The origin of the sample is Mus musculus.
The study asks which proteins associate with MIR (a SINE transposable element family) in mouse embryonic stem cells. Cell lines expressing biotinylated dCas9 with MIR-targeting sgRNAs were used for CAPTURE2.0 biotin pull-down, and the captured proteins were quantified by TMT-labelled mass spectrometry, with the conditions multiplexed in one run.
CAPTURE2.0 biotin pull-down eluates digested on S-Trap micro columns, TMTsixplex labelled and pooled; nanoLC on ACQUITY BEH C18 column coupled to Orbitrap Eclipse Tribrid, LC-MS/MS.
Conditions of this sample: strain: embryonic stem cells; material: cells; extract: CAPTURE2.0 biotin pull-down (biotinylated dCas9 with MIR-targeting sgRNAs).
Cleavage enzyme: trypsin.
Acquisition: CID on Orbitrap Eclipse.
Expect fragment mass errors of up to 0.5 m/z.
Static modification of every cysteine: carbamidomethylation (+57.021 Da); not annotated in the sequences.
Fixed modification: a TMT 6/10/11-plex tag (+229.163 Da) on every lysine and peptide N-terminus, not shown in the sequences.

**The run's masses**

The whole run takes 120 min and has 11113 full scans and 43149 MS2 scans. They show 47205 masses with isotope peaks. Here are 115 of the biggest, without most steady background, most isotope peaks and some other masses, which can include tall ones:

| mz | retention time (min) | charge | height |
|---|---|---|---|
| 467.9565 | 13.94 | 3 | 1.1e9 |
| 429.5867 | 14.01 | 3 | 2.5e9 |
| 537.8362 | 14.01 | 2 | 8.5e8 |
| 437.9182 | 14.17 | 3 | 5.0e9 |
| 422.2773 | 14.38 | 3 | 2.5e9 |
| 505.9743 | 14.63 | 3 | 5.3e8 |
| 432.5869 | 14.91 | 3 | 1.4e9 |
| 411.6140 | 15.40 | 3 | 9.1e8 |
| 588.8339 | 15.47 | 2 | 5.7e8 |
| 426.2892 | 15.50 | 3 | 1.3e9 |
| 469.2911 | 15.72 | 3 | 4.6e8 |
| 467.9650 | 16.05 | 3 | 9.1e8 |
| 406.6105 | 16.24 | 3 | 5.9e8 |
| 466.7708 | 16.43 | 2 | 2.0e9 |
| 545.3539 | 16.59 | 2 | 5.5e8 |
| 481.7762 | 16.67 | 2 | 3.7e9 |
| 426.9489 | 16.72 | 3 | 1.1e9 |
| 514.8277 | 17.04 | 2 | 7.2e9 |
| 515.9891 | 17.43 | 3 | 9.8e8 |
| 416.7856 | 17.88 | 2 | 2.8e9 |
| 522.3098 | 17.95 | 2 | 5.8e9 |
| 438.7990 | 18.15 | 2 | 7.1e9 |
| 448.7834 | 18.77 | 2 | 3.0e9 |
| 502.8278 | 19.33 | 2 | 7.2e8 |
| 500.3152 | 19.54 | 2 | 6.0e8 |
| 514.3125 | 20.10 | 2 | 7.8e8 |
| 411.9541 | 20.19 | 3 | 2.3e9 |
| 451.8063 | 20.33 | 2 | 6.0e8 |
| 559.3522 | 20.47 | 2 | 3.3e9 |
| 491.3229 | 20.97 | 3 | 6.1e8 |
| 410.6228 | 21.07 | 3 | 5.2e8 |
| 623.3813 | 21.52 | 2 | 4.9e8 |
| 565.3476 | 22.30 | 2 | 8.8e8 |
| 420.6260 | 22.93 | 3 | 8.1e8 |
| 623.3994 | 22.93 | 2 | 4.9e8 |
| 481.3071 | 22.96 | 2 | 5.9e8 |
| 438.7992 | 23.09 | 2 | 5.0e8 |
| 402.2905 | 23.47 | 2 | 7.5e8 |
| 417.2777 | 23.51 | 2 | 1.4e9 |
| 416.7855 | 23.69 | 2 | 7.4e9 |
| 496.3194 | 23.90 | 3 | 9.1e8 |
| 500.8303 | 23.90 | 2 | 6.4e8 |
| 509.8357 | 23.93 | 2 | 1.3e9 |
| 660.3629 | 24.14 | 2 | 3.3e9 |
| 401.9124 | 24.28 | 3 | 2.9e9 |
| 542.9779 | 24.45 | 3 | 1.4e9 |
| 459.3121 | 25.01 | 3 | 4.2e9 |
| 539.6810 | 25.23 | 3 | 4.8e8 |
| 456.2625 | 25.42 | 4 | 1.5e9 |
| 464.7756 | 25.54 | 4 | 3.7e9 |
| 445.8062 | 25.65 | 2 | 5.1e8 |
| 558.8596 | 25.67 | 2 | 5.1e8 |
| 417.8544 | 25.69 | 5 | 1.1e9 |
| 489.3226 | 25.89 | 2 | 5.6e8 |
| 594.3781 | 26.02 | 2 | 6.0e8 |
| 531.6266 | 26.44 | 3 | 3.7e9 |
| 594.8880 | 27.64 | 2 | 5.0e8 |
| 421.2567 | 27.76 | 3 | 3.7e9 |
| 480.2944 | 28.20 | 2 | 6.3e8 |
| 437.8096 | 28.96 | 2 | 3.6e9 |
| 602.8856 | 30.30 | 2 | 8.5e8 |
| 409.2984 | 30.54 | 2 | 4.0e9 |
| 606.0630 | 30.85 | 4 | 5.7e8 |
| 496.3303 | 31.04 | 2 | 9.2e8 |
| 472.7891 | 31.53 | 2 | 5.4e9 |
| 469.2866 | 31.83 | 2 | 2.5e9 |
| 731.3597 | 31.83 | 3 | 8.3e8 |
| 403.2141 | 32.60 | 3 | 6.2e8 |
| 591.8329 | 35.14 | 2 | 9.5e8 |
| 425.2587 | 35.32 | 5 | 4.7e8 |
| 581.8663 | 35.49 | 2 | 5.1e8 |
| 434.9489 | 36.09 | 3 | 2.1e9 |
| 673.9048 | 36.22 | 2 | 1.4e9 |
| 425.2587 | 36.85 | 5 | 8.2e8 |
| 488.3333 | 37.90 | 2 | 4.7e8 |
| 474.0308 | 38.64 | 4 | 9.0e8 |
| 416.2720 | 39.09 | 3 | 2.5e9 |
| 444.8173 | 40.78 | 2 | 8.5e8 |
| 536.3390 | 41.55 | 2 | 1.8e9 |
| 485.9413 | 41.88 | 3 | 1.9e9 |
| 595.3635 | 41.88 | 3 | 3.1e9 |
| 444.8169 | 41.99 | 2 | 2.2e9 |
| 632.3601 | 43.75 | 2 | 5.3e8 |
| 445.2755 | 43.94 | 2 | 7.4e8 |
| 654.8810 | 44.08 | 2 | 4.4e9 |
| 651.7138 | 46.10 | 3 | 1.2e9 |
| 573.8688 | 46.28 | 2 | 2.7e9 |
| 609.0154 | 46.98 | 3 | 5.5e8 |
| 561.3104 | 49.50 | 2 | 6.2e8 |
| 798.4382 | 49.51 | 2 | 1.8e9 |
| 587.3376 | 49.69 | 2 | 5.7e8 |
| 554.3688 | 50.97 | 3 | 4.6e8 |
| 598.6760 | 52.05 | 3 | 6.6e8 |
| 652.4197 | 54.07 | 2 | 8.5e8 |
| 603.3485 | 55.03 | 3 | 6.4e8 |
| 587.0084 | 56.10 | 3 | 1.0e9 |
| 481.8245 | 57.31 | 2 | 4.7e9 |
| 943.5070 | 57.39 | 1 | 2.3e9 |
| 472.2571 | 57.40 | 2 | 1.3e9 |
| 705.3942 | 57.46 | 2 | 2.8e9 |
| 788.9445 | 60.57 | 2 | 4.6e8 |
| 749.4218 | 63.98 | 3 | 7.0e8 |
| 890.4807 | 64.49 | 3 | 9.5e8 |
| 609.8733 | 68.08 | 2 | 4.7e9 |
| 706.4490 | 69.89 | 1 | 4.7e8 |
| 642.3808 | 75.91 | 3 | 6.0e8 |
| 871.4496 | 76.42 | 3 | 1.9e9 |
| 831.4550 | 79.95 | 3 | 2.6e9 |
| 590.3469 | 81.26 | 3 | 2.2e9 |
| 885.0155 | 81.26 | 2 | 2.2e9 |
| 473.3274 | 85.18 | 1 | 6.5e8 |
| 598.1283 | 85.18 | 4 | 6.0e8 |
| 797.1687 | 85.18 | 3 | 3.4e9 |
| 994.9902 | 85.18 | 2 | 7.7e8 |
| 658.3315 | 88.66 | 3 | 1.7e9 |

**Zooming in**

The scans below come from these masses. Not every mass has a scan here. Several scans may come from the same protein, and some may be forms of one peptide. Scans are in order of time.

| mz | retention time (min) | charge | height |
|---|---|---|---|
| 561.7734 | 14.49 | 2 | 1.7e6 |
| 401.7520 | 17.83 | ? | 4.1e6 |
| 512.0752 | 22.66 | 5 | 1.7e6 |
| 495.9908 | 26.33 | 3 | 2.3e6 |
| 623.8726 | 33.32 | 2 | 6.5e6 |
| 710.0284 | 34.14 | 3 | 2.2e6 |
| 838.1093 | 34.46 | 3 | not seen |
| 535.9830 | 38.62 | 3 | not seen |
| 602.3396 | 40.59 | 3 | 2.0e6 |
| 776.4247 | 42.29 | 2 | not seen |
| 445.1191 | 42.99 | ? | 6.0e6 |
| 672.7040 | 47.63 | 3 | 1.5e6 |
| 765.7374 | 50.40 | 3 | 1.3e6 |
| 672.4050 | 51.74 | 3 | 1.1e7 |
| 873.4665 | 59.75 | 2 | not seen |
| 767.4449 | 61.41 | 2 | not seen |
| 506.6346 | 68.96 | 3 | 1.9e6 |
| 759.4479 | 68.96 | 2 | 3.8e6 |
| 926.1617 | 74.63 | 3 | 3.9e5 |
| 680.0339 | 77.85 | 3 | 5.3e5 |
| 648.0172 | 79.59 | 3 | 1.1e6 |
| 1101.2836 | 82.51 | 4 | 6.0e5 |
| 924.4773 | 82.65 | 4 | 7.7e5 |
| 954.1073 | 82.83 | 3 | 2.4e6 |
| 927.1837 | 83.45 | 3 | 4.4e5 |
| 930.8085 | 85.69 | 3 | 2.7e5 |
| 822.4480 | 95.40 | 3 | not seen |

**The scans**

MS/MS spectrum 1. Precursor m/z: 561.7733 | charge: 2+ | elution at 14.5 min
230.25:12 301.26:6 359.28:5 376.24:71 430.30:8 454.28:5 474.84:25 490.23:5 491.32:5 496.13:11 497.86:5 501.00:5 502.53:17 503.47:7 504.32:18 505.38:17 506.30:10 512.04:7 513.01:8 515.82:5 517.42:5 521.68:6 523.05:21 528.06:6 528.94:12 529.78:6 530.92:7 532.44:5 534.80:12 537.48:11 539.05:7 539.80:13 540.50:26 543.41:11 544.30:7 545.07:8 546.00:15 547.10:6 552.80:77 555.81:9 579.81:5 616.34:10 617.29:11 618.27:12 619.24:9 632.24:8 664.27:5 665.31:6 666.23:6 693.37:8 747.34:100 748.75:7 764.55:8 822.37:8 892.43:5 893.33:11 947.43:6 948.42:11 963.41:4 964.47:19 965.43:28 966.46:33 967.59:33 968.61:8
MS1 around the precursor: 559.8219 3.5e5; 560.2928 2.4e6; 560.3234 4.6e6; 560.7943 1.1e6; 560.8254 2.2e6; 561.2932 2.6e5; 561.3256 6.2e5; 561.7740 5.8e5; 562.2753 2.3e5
Marked peaks:
376.24 → y3
693.37 → y6
822.37 → y7
301.26 → b1
430.30 → b2
632.24 → b4
747.34 → b5
948.42 → b7
359.28 → y3-17
543.41 → b3-18
552.80 → precursor-18(2+)
Best match: AEMADSNR
Match confidence: highly likely
Next best: nothing close

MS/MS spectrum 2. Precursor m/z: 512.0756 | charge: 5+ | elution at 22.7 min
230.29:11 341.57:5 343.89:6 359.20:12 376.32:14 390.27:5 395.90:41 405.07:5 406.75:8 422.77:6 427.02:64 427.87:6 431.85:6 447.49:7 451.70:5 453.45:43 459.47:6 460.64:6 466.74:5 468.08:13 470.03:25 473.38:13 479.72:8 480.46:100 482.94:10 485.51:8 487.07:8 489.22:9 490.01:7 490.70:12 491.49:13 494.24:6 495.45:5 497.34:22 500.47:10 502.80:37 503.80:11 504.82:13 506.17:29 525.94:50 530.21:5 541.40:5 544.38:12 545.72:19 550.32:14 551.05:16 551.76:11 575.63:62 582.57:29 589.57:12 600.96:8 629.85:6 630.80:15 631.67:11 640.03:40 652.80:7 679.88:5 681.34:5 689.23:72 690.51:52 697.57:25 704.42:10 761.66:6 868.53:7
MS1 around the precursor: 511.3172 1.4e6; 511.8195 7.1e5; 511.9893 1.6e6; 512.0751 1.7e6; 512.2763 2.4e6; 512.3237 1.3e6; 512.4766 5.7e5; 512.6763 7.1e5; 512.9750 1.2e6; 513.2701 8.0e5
Marked peaks:
376.32 → y1
395.90 → y3(2+)
453.45 → y4(2+)
575.63 → y6(2+)
697.57 → y8(2+)
359.20 → b1
406.75 → b5(2+)
525.94 → b7(2+)
640.03 → b9(2+)
427.02 → b9(3+)
704.42 → b10(2+)
470.03 → b10(3+)
582.57 → b8(2+) or y11(3+)
Best match: EARPETHLDEDEDGKK
Match confidence: highly likely
Next best: nothing close

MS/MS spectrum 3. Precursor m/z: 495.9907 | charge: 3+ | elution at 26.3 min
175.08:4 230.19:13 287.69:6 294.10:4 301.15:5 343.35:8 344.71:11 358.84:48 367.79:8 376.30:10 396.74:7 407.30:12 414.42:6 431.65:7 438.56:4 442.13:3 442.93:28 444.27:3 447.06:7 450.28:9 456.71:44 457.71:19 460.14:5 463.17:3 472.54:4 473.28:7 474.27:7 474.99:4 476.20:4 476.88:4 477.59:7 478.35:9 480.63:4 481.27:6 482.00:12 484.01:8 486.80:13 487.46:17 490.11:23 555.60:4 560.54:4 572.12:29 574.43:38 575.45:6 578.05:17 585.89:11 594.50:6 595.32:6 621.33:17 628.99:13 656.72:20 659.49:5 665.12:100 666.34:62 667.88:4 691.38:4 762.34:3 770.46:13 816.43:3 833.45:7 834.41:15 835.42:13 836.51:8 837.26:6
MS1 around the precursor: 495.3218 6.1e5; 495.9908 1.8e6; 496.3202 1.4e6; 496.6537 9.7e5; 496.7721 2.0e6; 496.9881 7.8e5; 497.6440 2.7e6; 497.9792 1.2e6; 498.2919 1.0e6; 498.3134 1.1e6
Marked peaks:
376.30 → y1
574.43 → y3
770.46 → y5
450.28 → y6(2+)
358.84 → b2(2+)
407.30 → b3(2+)
456.71 → b4(2+)
490.11 → precursor-18(3+)
575.45 → y3 13C
Best match: KEPVPTK
Match confidence: highly likely
Next best: nothing close

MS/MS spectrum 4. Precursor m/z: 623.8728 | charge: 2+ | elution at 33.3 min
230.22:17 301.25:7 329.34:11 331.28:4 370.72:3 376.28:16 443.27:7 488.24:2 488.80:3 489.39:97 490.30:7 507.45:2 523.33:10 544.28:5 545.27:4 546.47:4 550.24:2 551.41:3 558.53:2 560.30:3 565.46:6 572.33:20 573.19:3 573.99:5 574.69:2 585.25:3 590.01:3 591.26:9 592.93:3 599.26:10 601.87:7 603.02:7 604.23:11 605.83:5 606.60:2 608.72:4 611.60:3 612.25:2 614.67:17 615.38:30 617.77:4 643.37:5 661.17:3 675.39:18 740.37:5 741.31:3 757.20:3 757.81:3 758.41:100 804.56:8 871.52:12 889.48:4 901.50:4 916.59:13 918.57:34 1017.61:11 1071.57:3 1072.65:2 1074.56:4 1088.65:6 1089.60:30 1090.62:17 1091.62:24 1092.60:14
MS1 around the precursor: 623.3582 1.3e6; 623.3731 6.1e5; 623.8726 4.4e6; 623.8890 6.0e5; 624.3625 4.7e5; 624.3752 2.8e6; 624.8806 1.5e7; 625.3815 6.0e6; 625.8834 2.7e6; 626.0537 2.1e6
Marked peaks:
376.28 → y1
489.39 → y2
675.39 → y4
804.56 → y5
918.57 → y6
329.34 → b1
443.27 → b2
572.33 → b3
643.37 → b4
758.41 → b5
871.52 → b6
901.50 → y6-17
740.37 → b5-18
301.25 → a1
544.28 → a3
614.67 → precursor-18(2+)
490.30 → y2 13C
573.19 → b3 13C
Best match: VNEADIK
Match confidence: almost certain
Next best: nothing close

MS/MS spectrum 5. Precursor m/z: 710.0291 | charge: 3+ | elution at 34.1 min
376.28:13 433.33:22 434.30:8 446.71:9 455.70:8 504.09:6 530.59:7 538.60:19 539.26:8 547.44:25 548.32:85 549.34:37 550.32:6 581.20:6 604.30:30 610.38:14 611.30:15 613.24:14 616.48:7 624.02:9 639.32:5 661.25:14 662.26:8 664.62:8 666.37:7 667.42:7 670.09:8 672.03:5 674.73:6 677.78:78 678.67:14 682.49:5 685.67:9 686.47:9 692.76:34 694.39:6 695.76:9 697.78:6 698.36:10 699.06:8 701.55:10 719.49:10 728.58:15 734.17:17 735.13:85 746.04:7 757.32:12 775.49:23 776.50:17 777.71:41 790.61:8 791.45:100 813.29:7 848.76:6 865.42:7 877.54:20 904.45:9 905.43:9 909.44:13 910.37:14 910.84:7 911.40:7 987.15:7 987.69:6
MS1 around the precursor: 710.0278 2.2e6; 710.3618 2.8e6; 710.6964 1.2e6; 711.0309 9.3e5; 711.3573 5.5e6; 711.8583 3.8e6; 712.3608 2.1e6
Marked peaks:
376.28 → y1
433.33 → y2
548.32 → y3
775.49 → y6
904.45 → y7
610.38 → y10(2+)
667.42 → y11(2+)
666.37 → b4
909.44 → b6
547.44 → b8(2+)
677.78 → b10(2+)
434.30 → y2 13C
549.34 → y3 13C
Best match: AIHDENPSMEGGIN[+0.9840]GK
Match confidence: highly likely
Next best: nothing close

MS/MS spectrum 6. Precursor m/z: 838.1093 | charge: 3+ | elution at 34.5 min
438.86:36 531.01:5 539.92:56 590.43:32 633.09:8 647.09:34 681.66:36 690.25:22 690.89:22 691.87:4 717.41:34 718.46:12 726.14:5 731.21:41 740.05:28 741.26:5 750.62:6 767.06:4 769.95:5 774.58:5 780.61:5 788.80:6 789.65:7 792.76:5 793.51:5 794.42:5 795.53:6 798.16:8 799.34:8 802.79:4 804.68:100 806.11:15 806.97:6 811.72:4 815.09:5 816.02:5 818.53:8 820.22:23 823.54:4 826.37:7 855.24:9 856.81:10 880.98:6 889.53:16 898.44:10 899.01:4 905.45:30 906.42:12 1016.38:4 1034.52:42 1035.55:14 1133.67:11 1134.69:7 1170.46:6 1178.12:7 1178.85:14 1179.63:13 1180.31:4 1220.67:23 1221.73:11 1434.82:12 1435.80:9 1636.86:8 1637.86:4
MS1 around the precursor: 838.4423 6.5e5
Marked peaks:
717.41 → y7
905.45 → y9
1034.52 → y10
1133.67 → y11
1220.67 → y12
1434.82 → y14
1636.86 → y16
438.86 → b4(2+)
539.92 → b6(2+)
590.43 → b7(2+)
647.09 → b8(2+)
690.25 → b9(2+)
740.05 → b10(2+)
804.68 → b11(2+)
855.24 → b12(2+)
898.44 → b13(2+)
731.21 → b10-18(2+)
795.53 → b11-18(2+)
889.53 → b13-18(2+)
718.46 → y7 13C
906.42 → y9 13C
1035.55 → y10 13C
1134.69 → y11 13C
1221.73 → y12 13C
1435.80 → y14 13C
1637.86 → y16 13C
Best match: SKSDSDTLSVETSPSSVATR
Match confidence: highly likely
Next best: nothing close

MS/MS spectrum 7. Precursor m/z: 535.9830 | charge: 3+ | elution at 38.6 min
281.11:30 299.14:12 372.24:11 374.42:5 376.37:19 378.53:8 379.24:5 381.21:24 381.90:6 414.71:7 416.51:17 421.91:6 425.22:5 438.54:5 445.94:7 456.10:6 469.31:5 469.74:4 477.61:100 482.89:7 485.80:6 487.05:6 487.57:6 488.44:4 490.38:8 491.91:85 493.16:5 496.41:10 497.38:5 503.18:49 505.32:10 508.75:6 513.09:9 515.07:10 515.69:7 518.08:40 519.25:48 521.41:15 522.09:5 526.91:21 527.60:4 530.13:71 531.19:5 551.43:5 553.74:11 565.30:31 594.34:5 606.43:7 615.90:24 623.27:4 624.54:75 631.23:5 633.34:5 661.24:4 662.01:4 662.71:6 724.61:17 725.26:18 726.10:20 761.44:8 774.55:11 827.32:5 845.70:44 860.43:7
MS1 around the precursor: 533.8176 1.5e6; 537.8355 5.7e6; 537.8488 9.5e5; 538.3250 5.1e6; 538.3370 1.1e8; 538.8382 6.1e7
Marked peaks:
376.37 → y1
477.61 → y2
624.54 → y3
774.55 → b5
845.70 → b6
491.91 → b7(2+)
565.30 → b8(2+)
515.07 → y7-18(2+)
615.90 → b9(2+) or y9-18(2+)
530.13 → precursor-18(3+)
Best match: QTTITAHFTK
Match confidence: highly likely
Next best: nothing close

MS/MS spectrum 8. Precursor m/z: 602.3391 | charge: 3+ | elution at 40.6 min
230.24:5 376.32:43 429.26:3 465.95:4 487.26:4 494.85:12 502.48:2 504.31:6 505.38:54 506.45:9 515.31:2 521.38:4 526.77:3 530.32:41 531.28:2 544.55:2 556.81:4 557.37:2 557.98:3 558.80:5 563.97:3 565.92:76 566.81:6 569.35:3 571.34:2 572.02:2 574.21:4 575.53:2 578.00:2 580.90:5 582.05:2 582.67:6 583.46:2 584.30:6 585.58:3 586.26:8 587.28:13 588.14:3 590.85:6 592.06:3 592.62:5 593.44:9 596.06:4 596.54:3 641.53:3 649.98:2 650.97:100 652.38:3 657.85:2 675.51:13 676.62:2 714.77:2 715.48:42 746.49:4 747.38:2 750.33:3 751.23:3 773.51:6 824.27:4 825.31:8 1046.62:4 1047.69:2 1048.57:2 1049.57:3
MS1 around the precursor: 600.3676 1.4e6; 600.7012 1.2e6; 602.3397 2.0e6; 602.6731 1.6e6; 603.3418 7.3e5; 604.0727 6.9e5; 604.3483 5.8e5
Marked peaks:
376.32 → y1
505.38 → y2
675.51 → y4
746.49 → y5
773.51 → b5
494.85 → b8(2+)
530.32 → b9(2+)
565.92 → b10(2+)
650.97 → b12(2+)
715.48 → b13(2+)
586.26 → y3-18
587.28 → y3-17
515.31 → a3
506.45 → y2 13C
588.14 → y3-17 13C
676.62 → y4 13C
747.38 → y5 13C
Best match: VVDTESGAAAAVEK
Match confidence: highly likely
Next best: nothing close

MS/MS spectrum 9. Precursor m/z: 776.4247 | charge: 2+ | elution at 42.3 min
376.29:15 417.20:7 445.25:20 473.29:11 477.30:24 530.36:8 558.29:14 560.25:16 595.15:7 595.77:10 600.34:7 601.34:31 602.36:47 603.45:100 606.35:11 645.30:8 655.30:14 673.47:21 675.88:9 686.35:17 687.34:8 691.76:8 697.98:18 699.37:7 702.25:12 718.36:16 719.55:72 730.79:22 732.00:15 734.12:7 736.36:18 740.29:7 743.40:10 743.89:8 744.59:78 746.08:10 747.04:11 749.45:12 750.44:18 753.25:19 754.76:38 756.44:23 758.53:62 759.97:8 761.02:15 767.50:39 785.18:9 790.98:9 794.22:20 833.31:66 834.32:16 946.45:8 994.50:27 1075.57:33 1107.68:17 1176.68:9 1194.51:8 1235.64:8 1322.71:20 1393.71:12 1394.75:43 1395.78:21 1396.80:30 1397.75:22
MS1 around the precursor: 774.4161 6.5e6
Marked peaks:
376.29 → y1
477.30 → y2
606.35 → y3
719.55 → y4
994.50 → y6
1107.68 → y7
1235.64 → y8
445.25 → b2
558.29 → b3
718.36 → b4
833.31 → b5
946.45 → b6
1075.57 → b7
1176.68 → b8
417.20 → a2
530.36 → a3
767.50 → precursor-18(2+)
834.32 → b5 13C
Best match: SQLCDLETK
Match confidence: almost certain
Next best: nothing close

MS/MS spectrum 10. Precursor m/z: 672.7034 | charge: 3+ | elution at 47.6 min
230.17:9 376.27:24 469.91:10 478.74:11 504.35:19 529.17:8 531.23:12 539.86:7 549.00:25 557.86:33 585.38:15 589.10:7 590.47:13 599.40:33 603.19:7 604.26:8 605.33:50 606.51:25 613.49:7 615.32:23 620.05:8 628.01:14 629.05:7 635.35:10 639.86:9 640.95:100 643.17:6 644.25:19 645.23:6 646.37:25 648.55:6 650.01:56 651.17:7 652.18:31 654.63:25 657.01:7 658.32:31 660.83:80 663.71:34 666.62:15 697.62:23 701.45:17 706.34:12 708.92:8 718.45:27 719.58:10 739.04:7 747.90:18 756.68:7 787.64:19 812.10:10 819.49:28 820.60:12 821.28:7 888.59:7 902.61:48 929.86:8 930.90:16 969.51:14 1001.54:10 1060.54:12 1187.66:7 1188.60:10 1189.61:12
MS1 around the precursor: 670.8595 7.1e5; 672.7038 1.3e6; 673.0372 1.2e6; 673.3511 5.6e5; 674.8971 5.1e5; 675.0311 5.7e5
Marked peaks:
376.27 → y1
504.35 → y2
605.33 → y3
718.45 → y4
819.49 → y5
478.74 → y6(2+)
529.17 → y7(2+)
557.86 → y8(2+)
615.32 → y9(2+)
658.32 → b4
902.61 → b6
1060.54 → b8
531.23 → b8(2+)
599.40 → b9(2+)
650.01 → b10(2+)
706.34 → b11(2+)
701.45 → y4-17
549.00 → y8-18(2+)
590.47 → b9-18(2+)
640.95 → b10-18(2+)
747.90 → b12-18(2+)
812.10 → b13-18(2+)
606.51 → y3 13C
719.58 → y4 13C
820.60 → y5 13C
Best match: DLSLEN[+0.9840]GTHTLTQK
Match confidence: almost certain
Next best: nothing close

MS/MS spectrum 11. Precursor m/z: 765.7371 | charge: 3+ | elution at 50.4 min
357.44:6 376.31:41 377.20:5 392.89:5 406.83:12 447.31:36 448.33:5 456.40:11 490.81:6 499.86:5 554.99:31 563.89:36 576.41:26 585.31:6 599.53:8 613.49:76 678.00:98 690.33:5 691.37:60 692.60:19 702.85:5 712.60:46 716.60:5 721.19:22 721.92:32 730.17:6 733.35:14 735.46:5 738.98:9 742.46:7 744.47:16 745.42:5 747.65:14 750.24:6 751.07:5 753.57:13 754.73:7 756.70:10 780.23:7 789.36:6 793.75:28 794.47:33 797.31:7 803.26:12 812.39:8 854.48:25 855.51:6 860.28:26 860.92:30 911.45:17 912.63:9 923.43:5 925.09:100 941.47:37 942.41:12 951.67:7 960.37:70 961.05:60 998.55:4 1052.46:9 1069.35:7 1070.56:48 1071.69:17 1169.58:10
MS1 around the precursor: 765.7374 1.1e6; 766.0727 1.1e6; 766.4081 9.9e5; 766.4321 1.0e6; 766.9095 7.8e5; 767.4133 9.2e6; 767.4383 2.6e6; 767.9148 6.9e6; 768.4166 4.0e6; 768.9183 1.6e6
Marked peaks:
376.31 → y1
447.31 → y2
576.41 → y3
691.37 → y4
854.48 → y5
941.47 → y6
1070.56 → y7
1169.58 → y8
585.31 → y8(2+)
742.46 → y11(2+)
812.39 → b5
406.83 → b5(2+)
911.45 → b6
456.40 → b6(2+)
998.55 → b7
499.86 → b7(2+)
563.89 → b8(2+)
613.49 → b9(2+)
678.00 → b10(2+)
803.26 → b12(2+)
860.92 → b13(2+)
925.09 → b14(2+)
960.37 → b15(2+)
923.43 → y6-18
1052.46 → y7-18
733.35 → y11-18(2+)
554.99 → b8-18(2+)
712.60 → b11-18(2+)
377.20 → y1 13C
448.33 → y2 13C
855.51 → y5 13C
912.63 → b6 13C
942.41 → y6 13C
1071.69 → y7 13C
Best match: HAQFVVSQVESYDEAK
Match confidence: almost certain
Next best: nothing close

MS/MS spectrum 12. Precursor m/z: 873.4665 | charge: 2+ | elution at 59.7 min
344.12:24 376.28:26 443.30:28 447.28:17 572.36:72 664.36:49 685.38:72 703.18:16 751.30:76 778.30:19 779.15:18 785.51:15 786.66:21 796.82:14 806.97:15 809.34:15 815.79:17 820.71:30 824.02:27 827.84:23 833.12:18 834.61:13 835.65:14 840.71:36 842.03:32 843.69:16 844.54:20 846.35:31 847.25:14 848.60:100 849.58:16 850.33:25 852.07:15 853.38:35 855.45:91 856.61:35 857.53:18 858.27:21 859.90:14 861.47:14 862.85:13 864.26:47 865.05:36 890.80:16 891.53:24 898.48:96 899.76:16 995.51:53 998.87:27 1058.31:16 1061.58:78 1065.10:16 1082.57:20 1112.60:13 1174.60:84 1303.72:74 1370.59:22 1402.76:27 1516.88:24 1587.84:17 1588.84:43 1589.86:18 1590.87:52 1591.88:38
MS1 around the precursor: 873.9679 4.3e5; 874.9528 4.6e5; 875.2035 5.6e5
Marked peaks:
376.28 → y1
447.28 → y2
664.36 → y4
751.30 → y5
898.48 → y6
1061.58 → y7
1174.60 → y8
1303.72 → y9
1402.76 → y10
344.12 → b1
443.30 → b2
572.36 → b3
685.38 → b4
848.60 → b5
995.51 → b6
1082.57 → b7
1370.59 → b10
864.26 → precursor-18(2+)
849.58 → b5 13C
Best match: NVELYFSGCAK
Match confidence: almost certain
Next best: nothing close

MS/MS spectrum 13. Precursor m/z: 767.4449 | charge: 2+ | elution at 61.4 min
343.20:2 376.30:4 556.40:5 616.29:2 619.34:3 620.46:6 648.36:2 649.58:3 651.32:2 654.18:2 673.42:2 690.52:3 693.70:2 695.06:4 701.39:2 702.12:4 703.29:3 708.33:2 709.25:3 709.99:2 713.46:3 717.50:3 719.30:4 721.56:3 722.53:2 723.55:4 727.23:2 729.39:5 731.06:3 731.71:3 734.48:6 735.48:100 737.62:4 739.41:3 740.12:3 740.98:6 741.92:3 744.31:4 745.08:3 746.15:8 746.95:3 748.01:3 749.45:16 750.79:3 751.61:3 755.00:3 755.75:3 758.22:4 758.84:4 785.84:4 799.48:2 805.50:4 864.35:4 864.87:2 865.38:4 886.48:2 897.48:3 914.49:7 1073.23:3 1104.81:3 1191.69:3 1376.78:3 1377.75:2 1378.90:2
Marked peaks:
376.30 → y1
620.46 → y3
805.50 → y5
1191.69 → y8
343.20 → b1
616.29 → b3
729.39 → b4
914.49 → b6
897.48 → b6-17
Best match: ISWLGQPM[+15.9949]K
Match confidence: highly likely
Next best: nothing close

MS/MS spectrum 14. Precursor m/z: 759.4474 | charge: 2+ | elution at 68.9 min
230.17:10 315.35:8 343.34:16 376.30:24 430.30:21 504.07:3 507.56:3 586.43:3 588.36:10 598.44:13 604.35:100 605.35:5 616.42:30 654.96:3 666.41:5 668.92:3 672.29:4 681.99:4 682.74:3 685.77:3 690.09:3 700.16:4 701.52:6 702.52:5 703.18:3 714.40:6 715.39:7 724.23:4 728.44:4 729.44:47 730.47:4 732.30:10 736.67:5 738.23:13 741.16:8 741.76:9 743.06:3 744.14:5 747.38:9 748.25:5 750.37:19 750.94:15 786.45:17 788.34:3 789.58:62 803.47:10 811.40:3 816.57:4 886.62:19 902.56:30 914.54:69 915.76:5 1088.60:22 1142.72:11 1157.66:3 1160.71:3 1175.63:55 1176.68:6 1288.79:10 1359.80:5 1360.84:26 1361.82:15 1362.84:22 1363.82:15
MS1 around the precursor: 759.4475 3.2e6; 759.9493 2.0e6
Compared with scan 13, the neutral mass is about 15.99 Da lighter. Recurring here: scan 13's b1, b3, b4, b6 and y1. Moved by the same mass: scan 13's y3 to 604.35, y5 to 789.58, y8 to 1175.63.
Marked peaks:
376.30 → y1
604.35 → y3
732.30 → y4
789.58 → y5
902.56 → y6
1088.60 → y7
1175.63 → y8
343.34 → b1
430.30 → b2
616.42 → b3
729.44 → b4
786.45 → b5
914.54 → b6
1142.72 → b8
586.43 → y3-18
714.40 → y4-18
715.39 → y4-17
1157.66 → y8-18
598.44 → b3-18
315.35 → a1
588.36 → a3
701.52 → a4
750.37 → precursor-18(2+)
605.35 → y3 13C
730.47 → b4 13C
1176.68 → y8 13C
Best match: ISWLGQPMK
Match confidence: almost certain
Next best: nothing close

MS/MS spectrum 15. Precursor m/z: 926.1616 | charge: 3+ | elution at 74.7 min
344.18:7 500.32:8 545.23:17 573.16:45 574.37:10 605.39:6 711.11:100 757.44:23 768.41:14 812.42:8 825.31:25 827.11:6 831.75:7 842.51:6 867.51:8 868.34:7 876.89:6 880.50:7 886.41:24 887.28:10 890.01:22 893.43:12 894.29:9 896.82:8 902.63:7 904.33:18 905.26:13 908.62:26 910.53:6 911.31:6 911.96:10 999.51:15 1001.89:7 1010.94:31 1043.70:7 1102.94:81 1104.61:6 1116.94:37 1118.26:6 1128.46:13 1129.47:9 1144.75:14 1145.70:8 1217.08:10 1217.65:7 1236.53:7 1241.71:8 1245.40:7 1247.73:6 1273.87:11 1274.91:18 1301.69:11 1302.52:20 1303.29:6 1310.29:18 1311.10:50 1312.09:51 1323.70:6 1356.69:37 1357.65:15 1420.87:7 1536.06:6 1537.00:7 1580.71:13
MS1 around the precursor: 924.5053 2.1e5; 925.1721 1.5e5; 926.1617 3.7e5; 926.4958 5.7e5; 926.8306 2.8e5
Marked peaks:
1043.70 → y7
1144.75 → y8
1273.87 → y9
1420.87 → y10
711.11 → y10(2+)
768.41 → y11(2+)
825.31 → y12(2+)
1010.94 → y15(2+)
1116.94 → y17(2+)
1217.08 → y19(2+)
344.18 → b1
545.23 → b3
757.44 → b5
886.41 → b6
999.51 → b7
1128.46 → b8
1241.71 → b9
1356.69 → b10
867.51 → b13(2+)
1102.94 → b15(2+)
1245.40 → b18(2+)
1301.69 → b19(2+)
880.50 → y13-18(2+)
573.16 → y5 or y8(2+)
887.28 → b6 13C
1129.47 → b8 13C
1145.70 → y8 13C
1357.65 → b10 13C
Best match: NSNPDEIEIDFETLKPSTLR
Match confidence: almost certain
Next best: nothing close

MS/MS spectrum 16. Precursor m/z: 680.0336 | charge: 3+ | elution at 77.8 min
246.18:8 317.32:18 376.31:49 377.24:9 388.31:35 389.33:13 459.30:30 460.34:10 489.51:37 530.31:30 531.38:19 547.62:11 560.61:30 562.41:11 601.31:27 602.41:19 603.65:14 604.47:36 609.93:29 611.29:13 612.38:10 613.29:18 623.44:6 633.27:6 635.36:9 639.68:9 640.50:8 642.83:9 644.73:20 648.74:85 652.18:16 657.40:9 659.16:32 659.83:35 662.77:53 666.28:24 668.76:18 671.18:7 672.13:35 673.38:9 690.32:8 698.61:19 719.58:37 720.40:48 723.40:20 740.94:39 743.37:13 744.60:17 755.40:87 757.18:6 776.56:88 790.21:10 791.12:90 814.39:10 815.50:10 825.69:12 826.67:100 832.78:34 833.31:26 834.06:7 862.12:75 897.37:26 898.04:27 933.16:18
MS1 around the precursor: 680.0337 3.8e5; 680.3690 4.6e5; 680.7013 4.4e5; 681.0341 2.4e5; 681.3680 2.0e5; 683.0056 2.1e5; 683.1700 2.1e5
Marked peaks:
246.18 → y2
317.32 → y3
388.31 → y4
459.30 → y5
530.31 → y6
601.31 → y7
743.37 → y9
814.39 → y10
611.29 → b3
613.29 → b10(2+)
648.74 → b11(2+)
719.58 → b13(2+)
755.40 → b14(2+)
690.32 → b4-18
389.33 → y4 13C
460.34 → y5 13C
Best match: FSFPGTTGSLAAAAAAAAAR
Match confidence: highly likely
Next best: nothing close

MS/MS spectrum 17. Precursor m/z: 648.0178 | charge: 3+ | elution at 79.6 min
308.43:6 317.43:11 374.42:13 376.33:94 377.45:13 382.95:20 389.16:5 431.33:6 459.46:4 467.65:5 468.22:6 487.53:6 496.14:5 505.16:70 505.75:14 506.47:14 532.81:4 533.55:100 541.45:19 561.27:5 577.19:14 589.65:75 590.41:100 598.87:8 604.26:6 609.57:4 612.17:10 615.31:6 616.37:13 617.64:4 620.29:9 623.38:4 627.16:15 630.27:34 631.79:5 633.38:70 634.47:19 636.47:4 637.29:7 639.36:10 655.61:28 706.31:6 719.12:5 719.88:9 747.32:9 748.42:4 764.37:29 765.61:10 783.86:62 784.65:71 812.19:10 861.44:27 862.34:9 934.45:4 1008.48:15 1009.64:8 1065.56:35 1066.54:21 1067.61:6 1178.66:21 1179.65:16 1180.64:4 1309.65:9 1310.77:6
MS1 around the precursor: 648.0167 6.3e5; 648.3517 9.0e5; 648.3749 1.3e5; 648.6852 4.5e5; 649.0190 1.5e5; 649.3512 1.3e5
Marked peaks:
376.33 → y1
633.38 → y3
317.43 → y3(2+)
764.37 → y4
382.95 → y4(2+)
934.45 → y6
468.22 → y6(2+)
541.45 → y7(2+)
748.42 → b4
861.44 → b5
1008.48 → b6
1065.56 → b7
533.55 → b7(2+)
1178.66 → b8
589.65 → b8(2+)
1309.65 → b9
655.61 → b9(2+)
783.86 → b11(2+)
615.31 → y3-18
616.37 → y3-17
747.32 → y4-17
623.38 → a3
505.16 → b6(2+) or y2
377.45 → y1 13C
634.47 → y3 13C
862.34 → b5 13C
1009.64 → b6 13C
1066.54 → b7 13C
1179.65 → b8 13C
1310.77 → b9 13C
Best match: EYEPIFGLMQEK
Match confidence: almost certain
Next best: nothing close

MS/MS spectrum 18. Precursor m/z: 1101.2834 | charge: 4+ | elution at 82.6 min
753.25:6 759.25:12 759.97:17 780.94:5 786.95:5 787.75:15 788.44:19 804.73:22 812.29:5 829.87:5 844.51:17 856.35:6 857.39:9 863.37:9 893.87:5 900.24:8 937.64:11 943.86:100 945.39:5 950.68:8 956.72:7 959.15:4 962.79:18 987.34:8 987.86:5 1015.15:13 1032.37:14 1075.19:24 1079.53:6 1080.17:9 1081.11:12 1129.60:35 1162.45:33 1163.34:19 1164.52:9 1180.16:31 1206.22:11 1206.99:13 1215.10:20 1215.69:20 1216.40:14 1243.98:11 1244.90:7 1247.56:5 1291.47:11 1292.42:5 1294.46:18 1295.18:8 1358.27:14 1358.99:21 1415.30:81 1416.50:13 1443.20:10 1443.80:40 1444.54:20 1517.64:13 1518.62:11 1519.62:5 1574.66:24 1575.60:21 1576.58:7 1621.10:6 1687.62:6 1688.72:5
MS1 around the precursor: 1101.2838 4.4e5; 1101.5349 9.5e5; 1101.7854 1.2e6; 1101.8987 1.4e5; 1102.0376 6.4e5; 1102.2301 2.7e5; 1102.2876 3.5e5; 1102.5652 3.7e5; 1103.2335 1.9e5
Marked peaks:
1162.45 → y9
1291.47 → y10
1517.64 → y12
1574.66 → y13
1687.62 → y14
844.51 → y14(2+)
959.15 → y16(2+)
987.34 → y17(2+)
950.68 → b15(2+)
1015.15 → b16(2+)
1079.53 → b17(2+)
1129.60 → b18(2+)
1215.10 → b20(2+)
1243.98 → b21(2+)
1294.46 → b22(2+)
1358.27 → b23(2+)
1443.20 → b25(2+)
1621.10 → b28(2+)
1206.22 → b20-18(2+)
759.25 → y6-17 or y12(2+)
1163.34 → y9 13C
1292.42 → y10 13C
1518.62 → y12 13C
1575.60 → y13 13C
1688.72 → y14 13C
Best match: VVDTESGAAAAVEKLEEVTAGTQLGPEEPCEQEDDNR
Match confidence: highly likely
Next best: nothing close

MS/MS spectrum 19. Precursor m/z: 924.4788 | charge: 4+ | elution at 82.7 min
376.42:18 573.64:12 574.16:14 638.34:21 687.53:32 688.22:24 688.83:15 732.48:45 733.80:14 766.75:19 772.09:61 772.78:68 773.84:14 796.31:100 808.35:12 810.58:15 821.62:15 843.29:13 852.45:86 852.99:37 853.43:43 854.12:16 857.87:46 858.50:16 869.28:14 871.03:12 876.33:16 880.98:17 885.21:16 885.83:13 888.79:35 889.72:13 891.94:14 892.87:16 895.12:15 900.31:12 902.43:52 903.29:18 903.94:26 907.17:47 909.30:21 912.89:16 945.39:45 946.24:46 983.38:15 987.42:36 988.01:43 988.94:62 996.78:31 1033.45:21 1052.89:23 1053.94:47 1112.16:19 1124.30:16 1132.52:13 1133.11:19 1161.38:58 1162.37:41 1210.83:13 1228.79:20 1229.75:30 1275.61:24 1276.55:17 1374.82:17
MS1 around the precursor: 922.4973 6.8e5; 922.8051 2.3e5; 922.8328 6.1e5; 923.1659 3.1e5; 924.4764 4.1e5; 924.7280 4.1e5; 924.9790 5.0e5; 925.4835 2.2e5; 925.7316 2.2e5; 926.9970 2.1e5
Marked peaks:
732.48 → y6
852.45 → y13(2+)
945.39 → y15(2+)
1132.52 → y18(2+)
1161.38 → y19(2+)
1210.83 → y20(2+)
1033.45 → b7
1275.61 → b9
1374.82 → b10
996.78 → b16(2+)
1052.89 → b17(2+)
987.42 → b16-18(2+)
902.43 → b6 or y14(2+)
1276.55 → b9 13C
Best match: VSIDEEMLEVGDCVSVIPDDSSKPLYLAR
Match confidence: highly likely
Next best: nothing close

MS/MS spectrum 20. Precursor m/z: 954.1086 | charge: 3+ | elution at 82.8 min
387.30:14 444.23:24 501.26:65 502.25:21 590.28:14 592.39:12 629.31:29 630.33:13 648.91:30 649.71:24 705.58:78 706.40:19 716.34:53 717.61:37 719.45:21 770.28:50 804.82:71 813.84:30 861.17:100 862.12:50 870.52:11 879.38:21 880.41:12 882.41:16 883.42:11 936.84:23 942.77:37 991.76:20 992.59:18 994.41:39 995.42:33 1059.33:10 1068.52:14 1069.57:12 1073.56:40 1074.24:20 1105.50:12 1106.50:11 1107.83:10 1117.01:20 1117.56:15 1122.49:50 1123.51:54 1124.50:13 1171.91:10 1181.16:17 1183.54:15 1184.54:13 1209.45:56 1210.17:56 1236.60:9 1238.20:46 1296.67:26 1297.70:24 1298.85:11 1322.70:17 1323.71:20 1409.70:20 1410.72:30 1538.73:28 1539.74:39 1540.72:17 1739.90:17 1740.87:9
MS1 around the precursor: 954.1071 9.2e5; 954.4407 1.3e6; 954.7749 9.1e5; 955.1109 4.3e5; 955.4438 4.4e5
Marked peaks:
387.30 → y3
444.23 → y4
501.26 → y5
629.31 → y6
716.34 → y7
879.38 → y8
994.41 → y9
1122.49 → y10
1322.70 → y12
590.28 → b3
719.45 → b4
882.41 → b5
1068.52 → b7
1183.54 → b8
592.39 → b8(2+)
1296.67 → b9
648.91 → b9(2+)
1409.70 → b10
705.58 → b10(2+)
1538.73 → b11
770.28 → b11(2+)
813.84 → b12(2+)
991.76 → b15(2+)
1117.01 → b17(2+)
1209.45 → b19(2+)
1105.50 → y10-17
861.17 → b13-18(2+)
502.25 → y5 13C
630.33 → y6 13C
880.41 → y8 13C
883.42 → b5 13C
1184.54 → b8 13C
1297.70 → b9 13C
Best match: CTVEYGEDLLESIQDYSQGGPDR
Match confidence: almost certain
Next best: nothing close

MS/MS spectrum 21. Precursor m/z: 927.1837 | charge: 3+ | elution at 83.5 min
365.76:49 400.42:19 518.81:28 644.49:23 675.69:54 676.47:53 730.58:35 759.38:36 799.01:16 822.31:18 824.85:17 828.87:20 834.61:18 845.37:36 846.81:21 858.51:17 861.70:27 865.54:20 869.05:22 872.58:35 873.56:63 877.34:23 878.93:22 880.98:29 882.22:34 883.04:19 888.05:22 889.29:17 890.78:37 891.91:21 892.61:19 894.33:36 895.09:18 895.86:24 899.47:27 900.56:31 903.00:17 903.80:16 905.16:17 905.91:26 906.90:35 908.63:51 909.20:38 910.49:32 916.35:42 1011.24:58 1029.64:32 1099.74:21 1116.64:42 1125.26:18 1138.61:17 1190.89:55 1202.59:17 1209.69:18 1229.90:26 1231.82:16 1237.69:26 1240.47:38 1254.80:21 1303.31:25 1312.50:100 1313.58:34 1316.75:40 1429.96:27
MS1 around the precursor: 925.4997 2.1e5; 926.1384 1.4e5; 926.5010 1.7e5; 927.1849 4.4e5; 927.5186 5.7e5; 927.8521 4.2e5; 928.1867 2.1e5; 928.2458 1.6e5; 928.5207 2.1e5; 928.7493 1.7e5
Marked peaks:
730.58 → y4
365.76 → y4(2+)
845.37 → y5
916.35 → y6
1029.64 → y7
1116.64 → y8
1229.90 → y9
1316.75 → y10
1429.96 → y11
828.87 → y13(2+)
872.58 → y14(2+)
1011.24 → y16(2+)
1125.26 → y18(2+)
1190.89 → y19(2+)
1240.47 → y20(2+)
400.42 → b2
644.49 → b4
759.38 → b5
873.56 → b6
1237.69 → b9
675.69 → b10(2+)
1254.80 → b19(2+)
1303.31 → b20(2+)
899.47 → y6-17
1209.69 → a9
Best match: AVMLDNYSNLLSLSLADTKPR
Match confidence: almost certain
Next best: nothing close

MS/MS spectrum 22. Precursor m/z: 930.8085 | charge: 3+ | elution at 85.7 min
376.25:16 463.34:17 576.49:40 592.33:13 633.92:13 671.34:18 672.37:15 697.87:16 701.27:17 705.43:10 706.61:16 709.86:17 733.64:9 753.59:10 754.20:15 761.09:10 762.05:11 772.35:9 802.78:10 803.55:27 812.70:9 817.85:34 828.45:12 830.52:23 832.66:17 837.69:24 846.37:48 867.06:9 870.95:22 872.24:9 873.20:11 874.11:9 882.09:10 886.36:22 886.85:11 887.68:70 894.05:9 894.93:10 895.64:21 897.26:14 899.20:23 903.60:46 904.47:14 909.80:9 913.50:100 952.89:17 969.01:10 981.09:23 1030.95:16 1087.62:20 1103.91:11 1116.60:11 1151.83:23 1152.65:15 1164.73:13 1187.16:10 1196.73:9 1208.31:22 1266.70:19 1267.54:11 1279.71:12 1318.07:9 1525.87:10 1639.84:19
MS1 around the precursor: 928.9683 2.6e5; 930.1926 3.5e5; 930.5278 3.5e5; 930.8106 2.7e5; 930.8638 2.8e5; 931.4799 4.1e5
Marked peaks:
376.25 → y1
463.34 → y2
592.33 → y3
705.43 → y4
576.49 → y8(2+)
1266.70 → y9
633.92 → y9(2+)
913.50 → b6
1196.73 → b8
706.61 → b10(2+)
1639.84 → b12
1164.73 → b18(2+)
1208.31 → b19(2+)
882.09 → y13-18(2+)
1267.54 → y9 13C
Best match: LQETPDPWQSLDPFDSLESK
Match confidence: almost certain
Next best: nothing close

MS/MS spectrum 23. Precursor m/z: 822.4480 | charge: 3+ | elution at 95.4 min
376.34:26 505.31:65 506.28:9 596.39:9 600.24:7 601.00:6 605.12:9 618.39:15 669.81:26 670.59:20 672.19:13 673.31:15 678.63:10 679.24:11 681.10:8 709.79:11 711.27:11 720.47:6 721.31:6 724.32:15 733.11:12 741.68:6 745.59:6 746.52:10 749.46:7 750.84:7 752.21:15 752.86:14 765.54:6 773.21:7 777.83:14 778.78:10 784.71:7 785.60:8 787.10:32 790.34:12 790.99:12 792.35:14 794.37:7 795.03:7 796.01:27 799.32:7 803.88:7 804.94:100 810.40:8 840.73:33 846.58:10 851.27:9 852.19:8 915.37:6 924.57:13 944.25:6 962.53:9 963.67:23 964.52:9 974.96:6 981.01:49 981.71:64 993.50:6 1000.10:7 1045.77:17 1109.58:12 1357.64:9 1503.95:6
Marked peaks:
376.34 → y1
505.31 → y2
618.39 → y3
746.52 → y4
962.53 → y6
1109.58 → y7
1357.64 → y9
810.40 → y11(2+)
846.58 → b5
993.50 → b6
1503.95 → b10
752.21 → b10(2+)
796.01 → b11(2+)
924.57 → b13(2+)
981.01 → b14(2+)
1045.77 → b15(2+)
596.39 → b8-18(2+)
669.81 → b9-18(2+)
787.10 → b11-18(2+)
915.37 → b13-18(2+)
679.24 → y9(2+) or b9(2+)
506.28 → y2 13C
Best match: LVYQIFDTFFSEQIEK
Match confidence: almost certain
Next best: nothing close

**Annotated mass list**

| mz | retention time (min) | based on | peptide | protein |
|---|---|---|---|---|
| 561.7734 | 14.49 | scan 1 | AEMADSNR | Dnmt1 |
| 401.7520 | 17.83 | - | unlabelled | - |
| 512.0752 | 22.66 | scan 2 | EARPETHLDEDEDGKK | Dnmt1 |
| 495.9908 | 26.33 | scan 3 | KEPVPTK | Brd4 |
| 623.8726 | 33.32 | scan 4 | VNEADIK | Dnmt1 |
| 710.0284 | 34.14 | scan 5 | AIHDENPSMEGGIN[+0.9840]GK | Dnmt1 |
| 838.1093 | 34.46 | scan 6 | SKSDSDTLSVETSPSSVATR | Dnmt1 |
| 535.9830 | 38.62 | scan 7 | QTTITAHFTK | Dnmt1 |
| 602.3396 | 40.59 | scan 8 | VVDTESGAAAAVEK | Dnmt1 |
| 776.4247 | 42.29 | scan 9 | SQLCDLETK | Dnmt1 |
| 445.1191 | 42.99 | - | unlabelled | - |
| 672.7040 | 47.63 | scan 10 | DLSLEN[+0.9840]GTHTLTQK | Dnmt1 |
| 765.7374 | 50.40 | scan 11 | HAQFVVSQVESYDEAK | Dnmt1 |
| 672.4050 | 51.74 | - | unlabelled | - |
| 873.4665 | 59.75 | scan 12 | NVELYFSGCAK | Dnmt1 |
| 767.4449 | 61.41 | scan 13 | ISWLGQPM[+15.9949]K | Dnmt1 |
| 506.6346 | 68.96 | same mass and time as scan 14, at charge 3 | ISWLGQPMK | Dnmt1 |
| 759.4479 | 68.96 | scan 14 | ISWLGQPMK | Dnmt1 |
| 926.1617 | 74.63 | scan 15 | NSNPDEIEIDFETLKPSTLR | Brd4 |
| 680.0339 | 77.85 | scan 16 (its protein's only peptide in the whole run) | FSFPGTTGSLAAAAAAAAAR | Gata4 (rests on one peptide) |
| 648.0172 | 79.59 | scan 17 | EYEPIFGLMQEK | Dnmt1 |
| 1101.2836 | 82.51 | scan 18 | VVDTESGAAAAVEKLEEVTAGTQLGPEEPCEQEDDNR | Dnmt1 |
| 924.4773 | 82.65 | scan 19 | VSIDEEMLEVGDCVSVIPDDSSKPLYLAR | Dnmt1 |
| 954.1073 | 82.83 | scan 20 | CTVEYGEDLLESIQDYSQGGPDR | Dnmt1 |
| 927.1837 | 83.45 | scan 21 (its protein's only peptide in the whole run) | AVMLDNYSNLLSLSLADTKPR | Znf568 (rests on one peptide) |
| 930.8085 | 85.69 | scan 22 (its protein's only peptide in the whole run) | LQETPDPWQSLDPFDSLESK | Ncaph2 (rests on one peptide) |
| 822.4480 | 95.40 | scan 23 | LVYQIFDTFFSEQIEK | Dnmt1 |

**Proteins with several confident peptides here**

- Scans 1, 2, 4, 5, 6, 7, 8, 9, 10, 11, 12, 13, 14, 17, 18, 19, 20 and 23: 17 peptides of DNA (cytosine-5)-methyltransferase 1 (Dnmt1, P13864). These scans cover residues 59-67, 89-102, 117-124, 138-157, 162-171, 203-239, 261-276, 436-462, 500-511, 559-574, 626-641, 734-742, 753-781, 1012-1018 and 1063-1085 of its 1620 residues.
- Scans 3 and 15: 2 peptides of Bromodomain-containing protein 4 (Brd4, Q9ESU6). These scans cover residues 587-593 and 647-666 of its 1400 residues.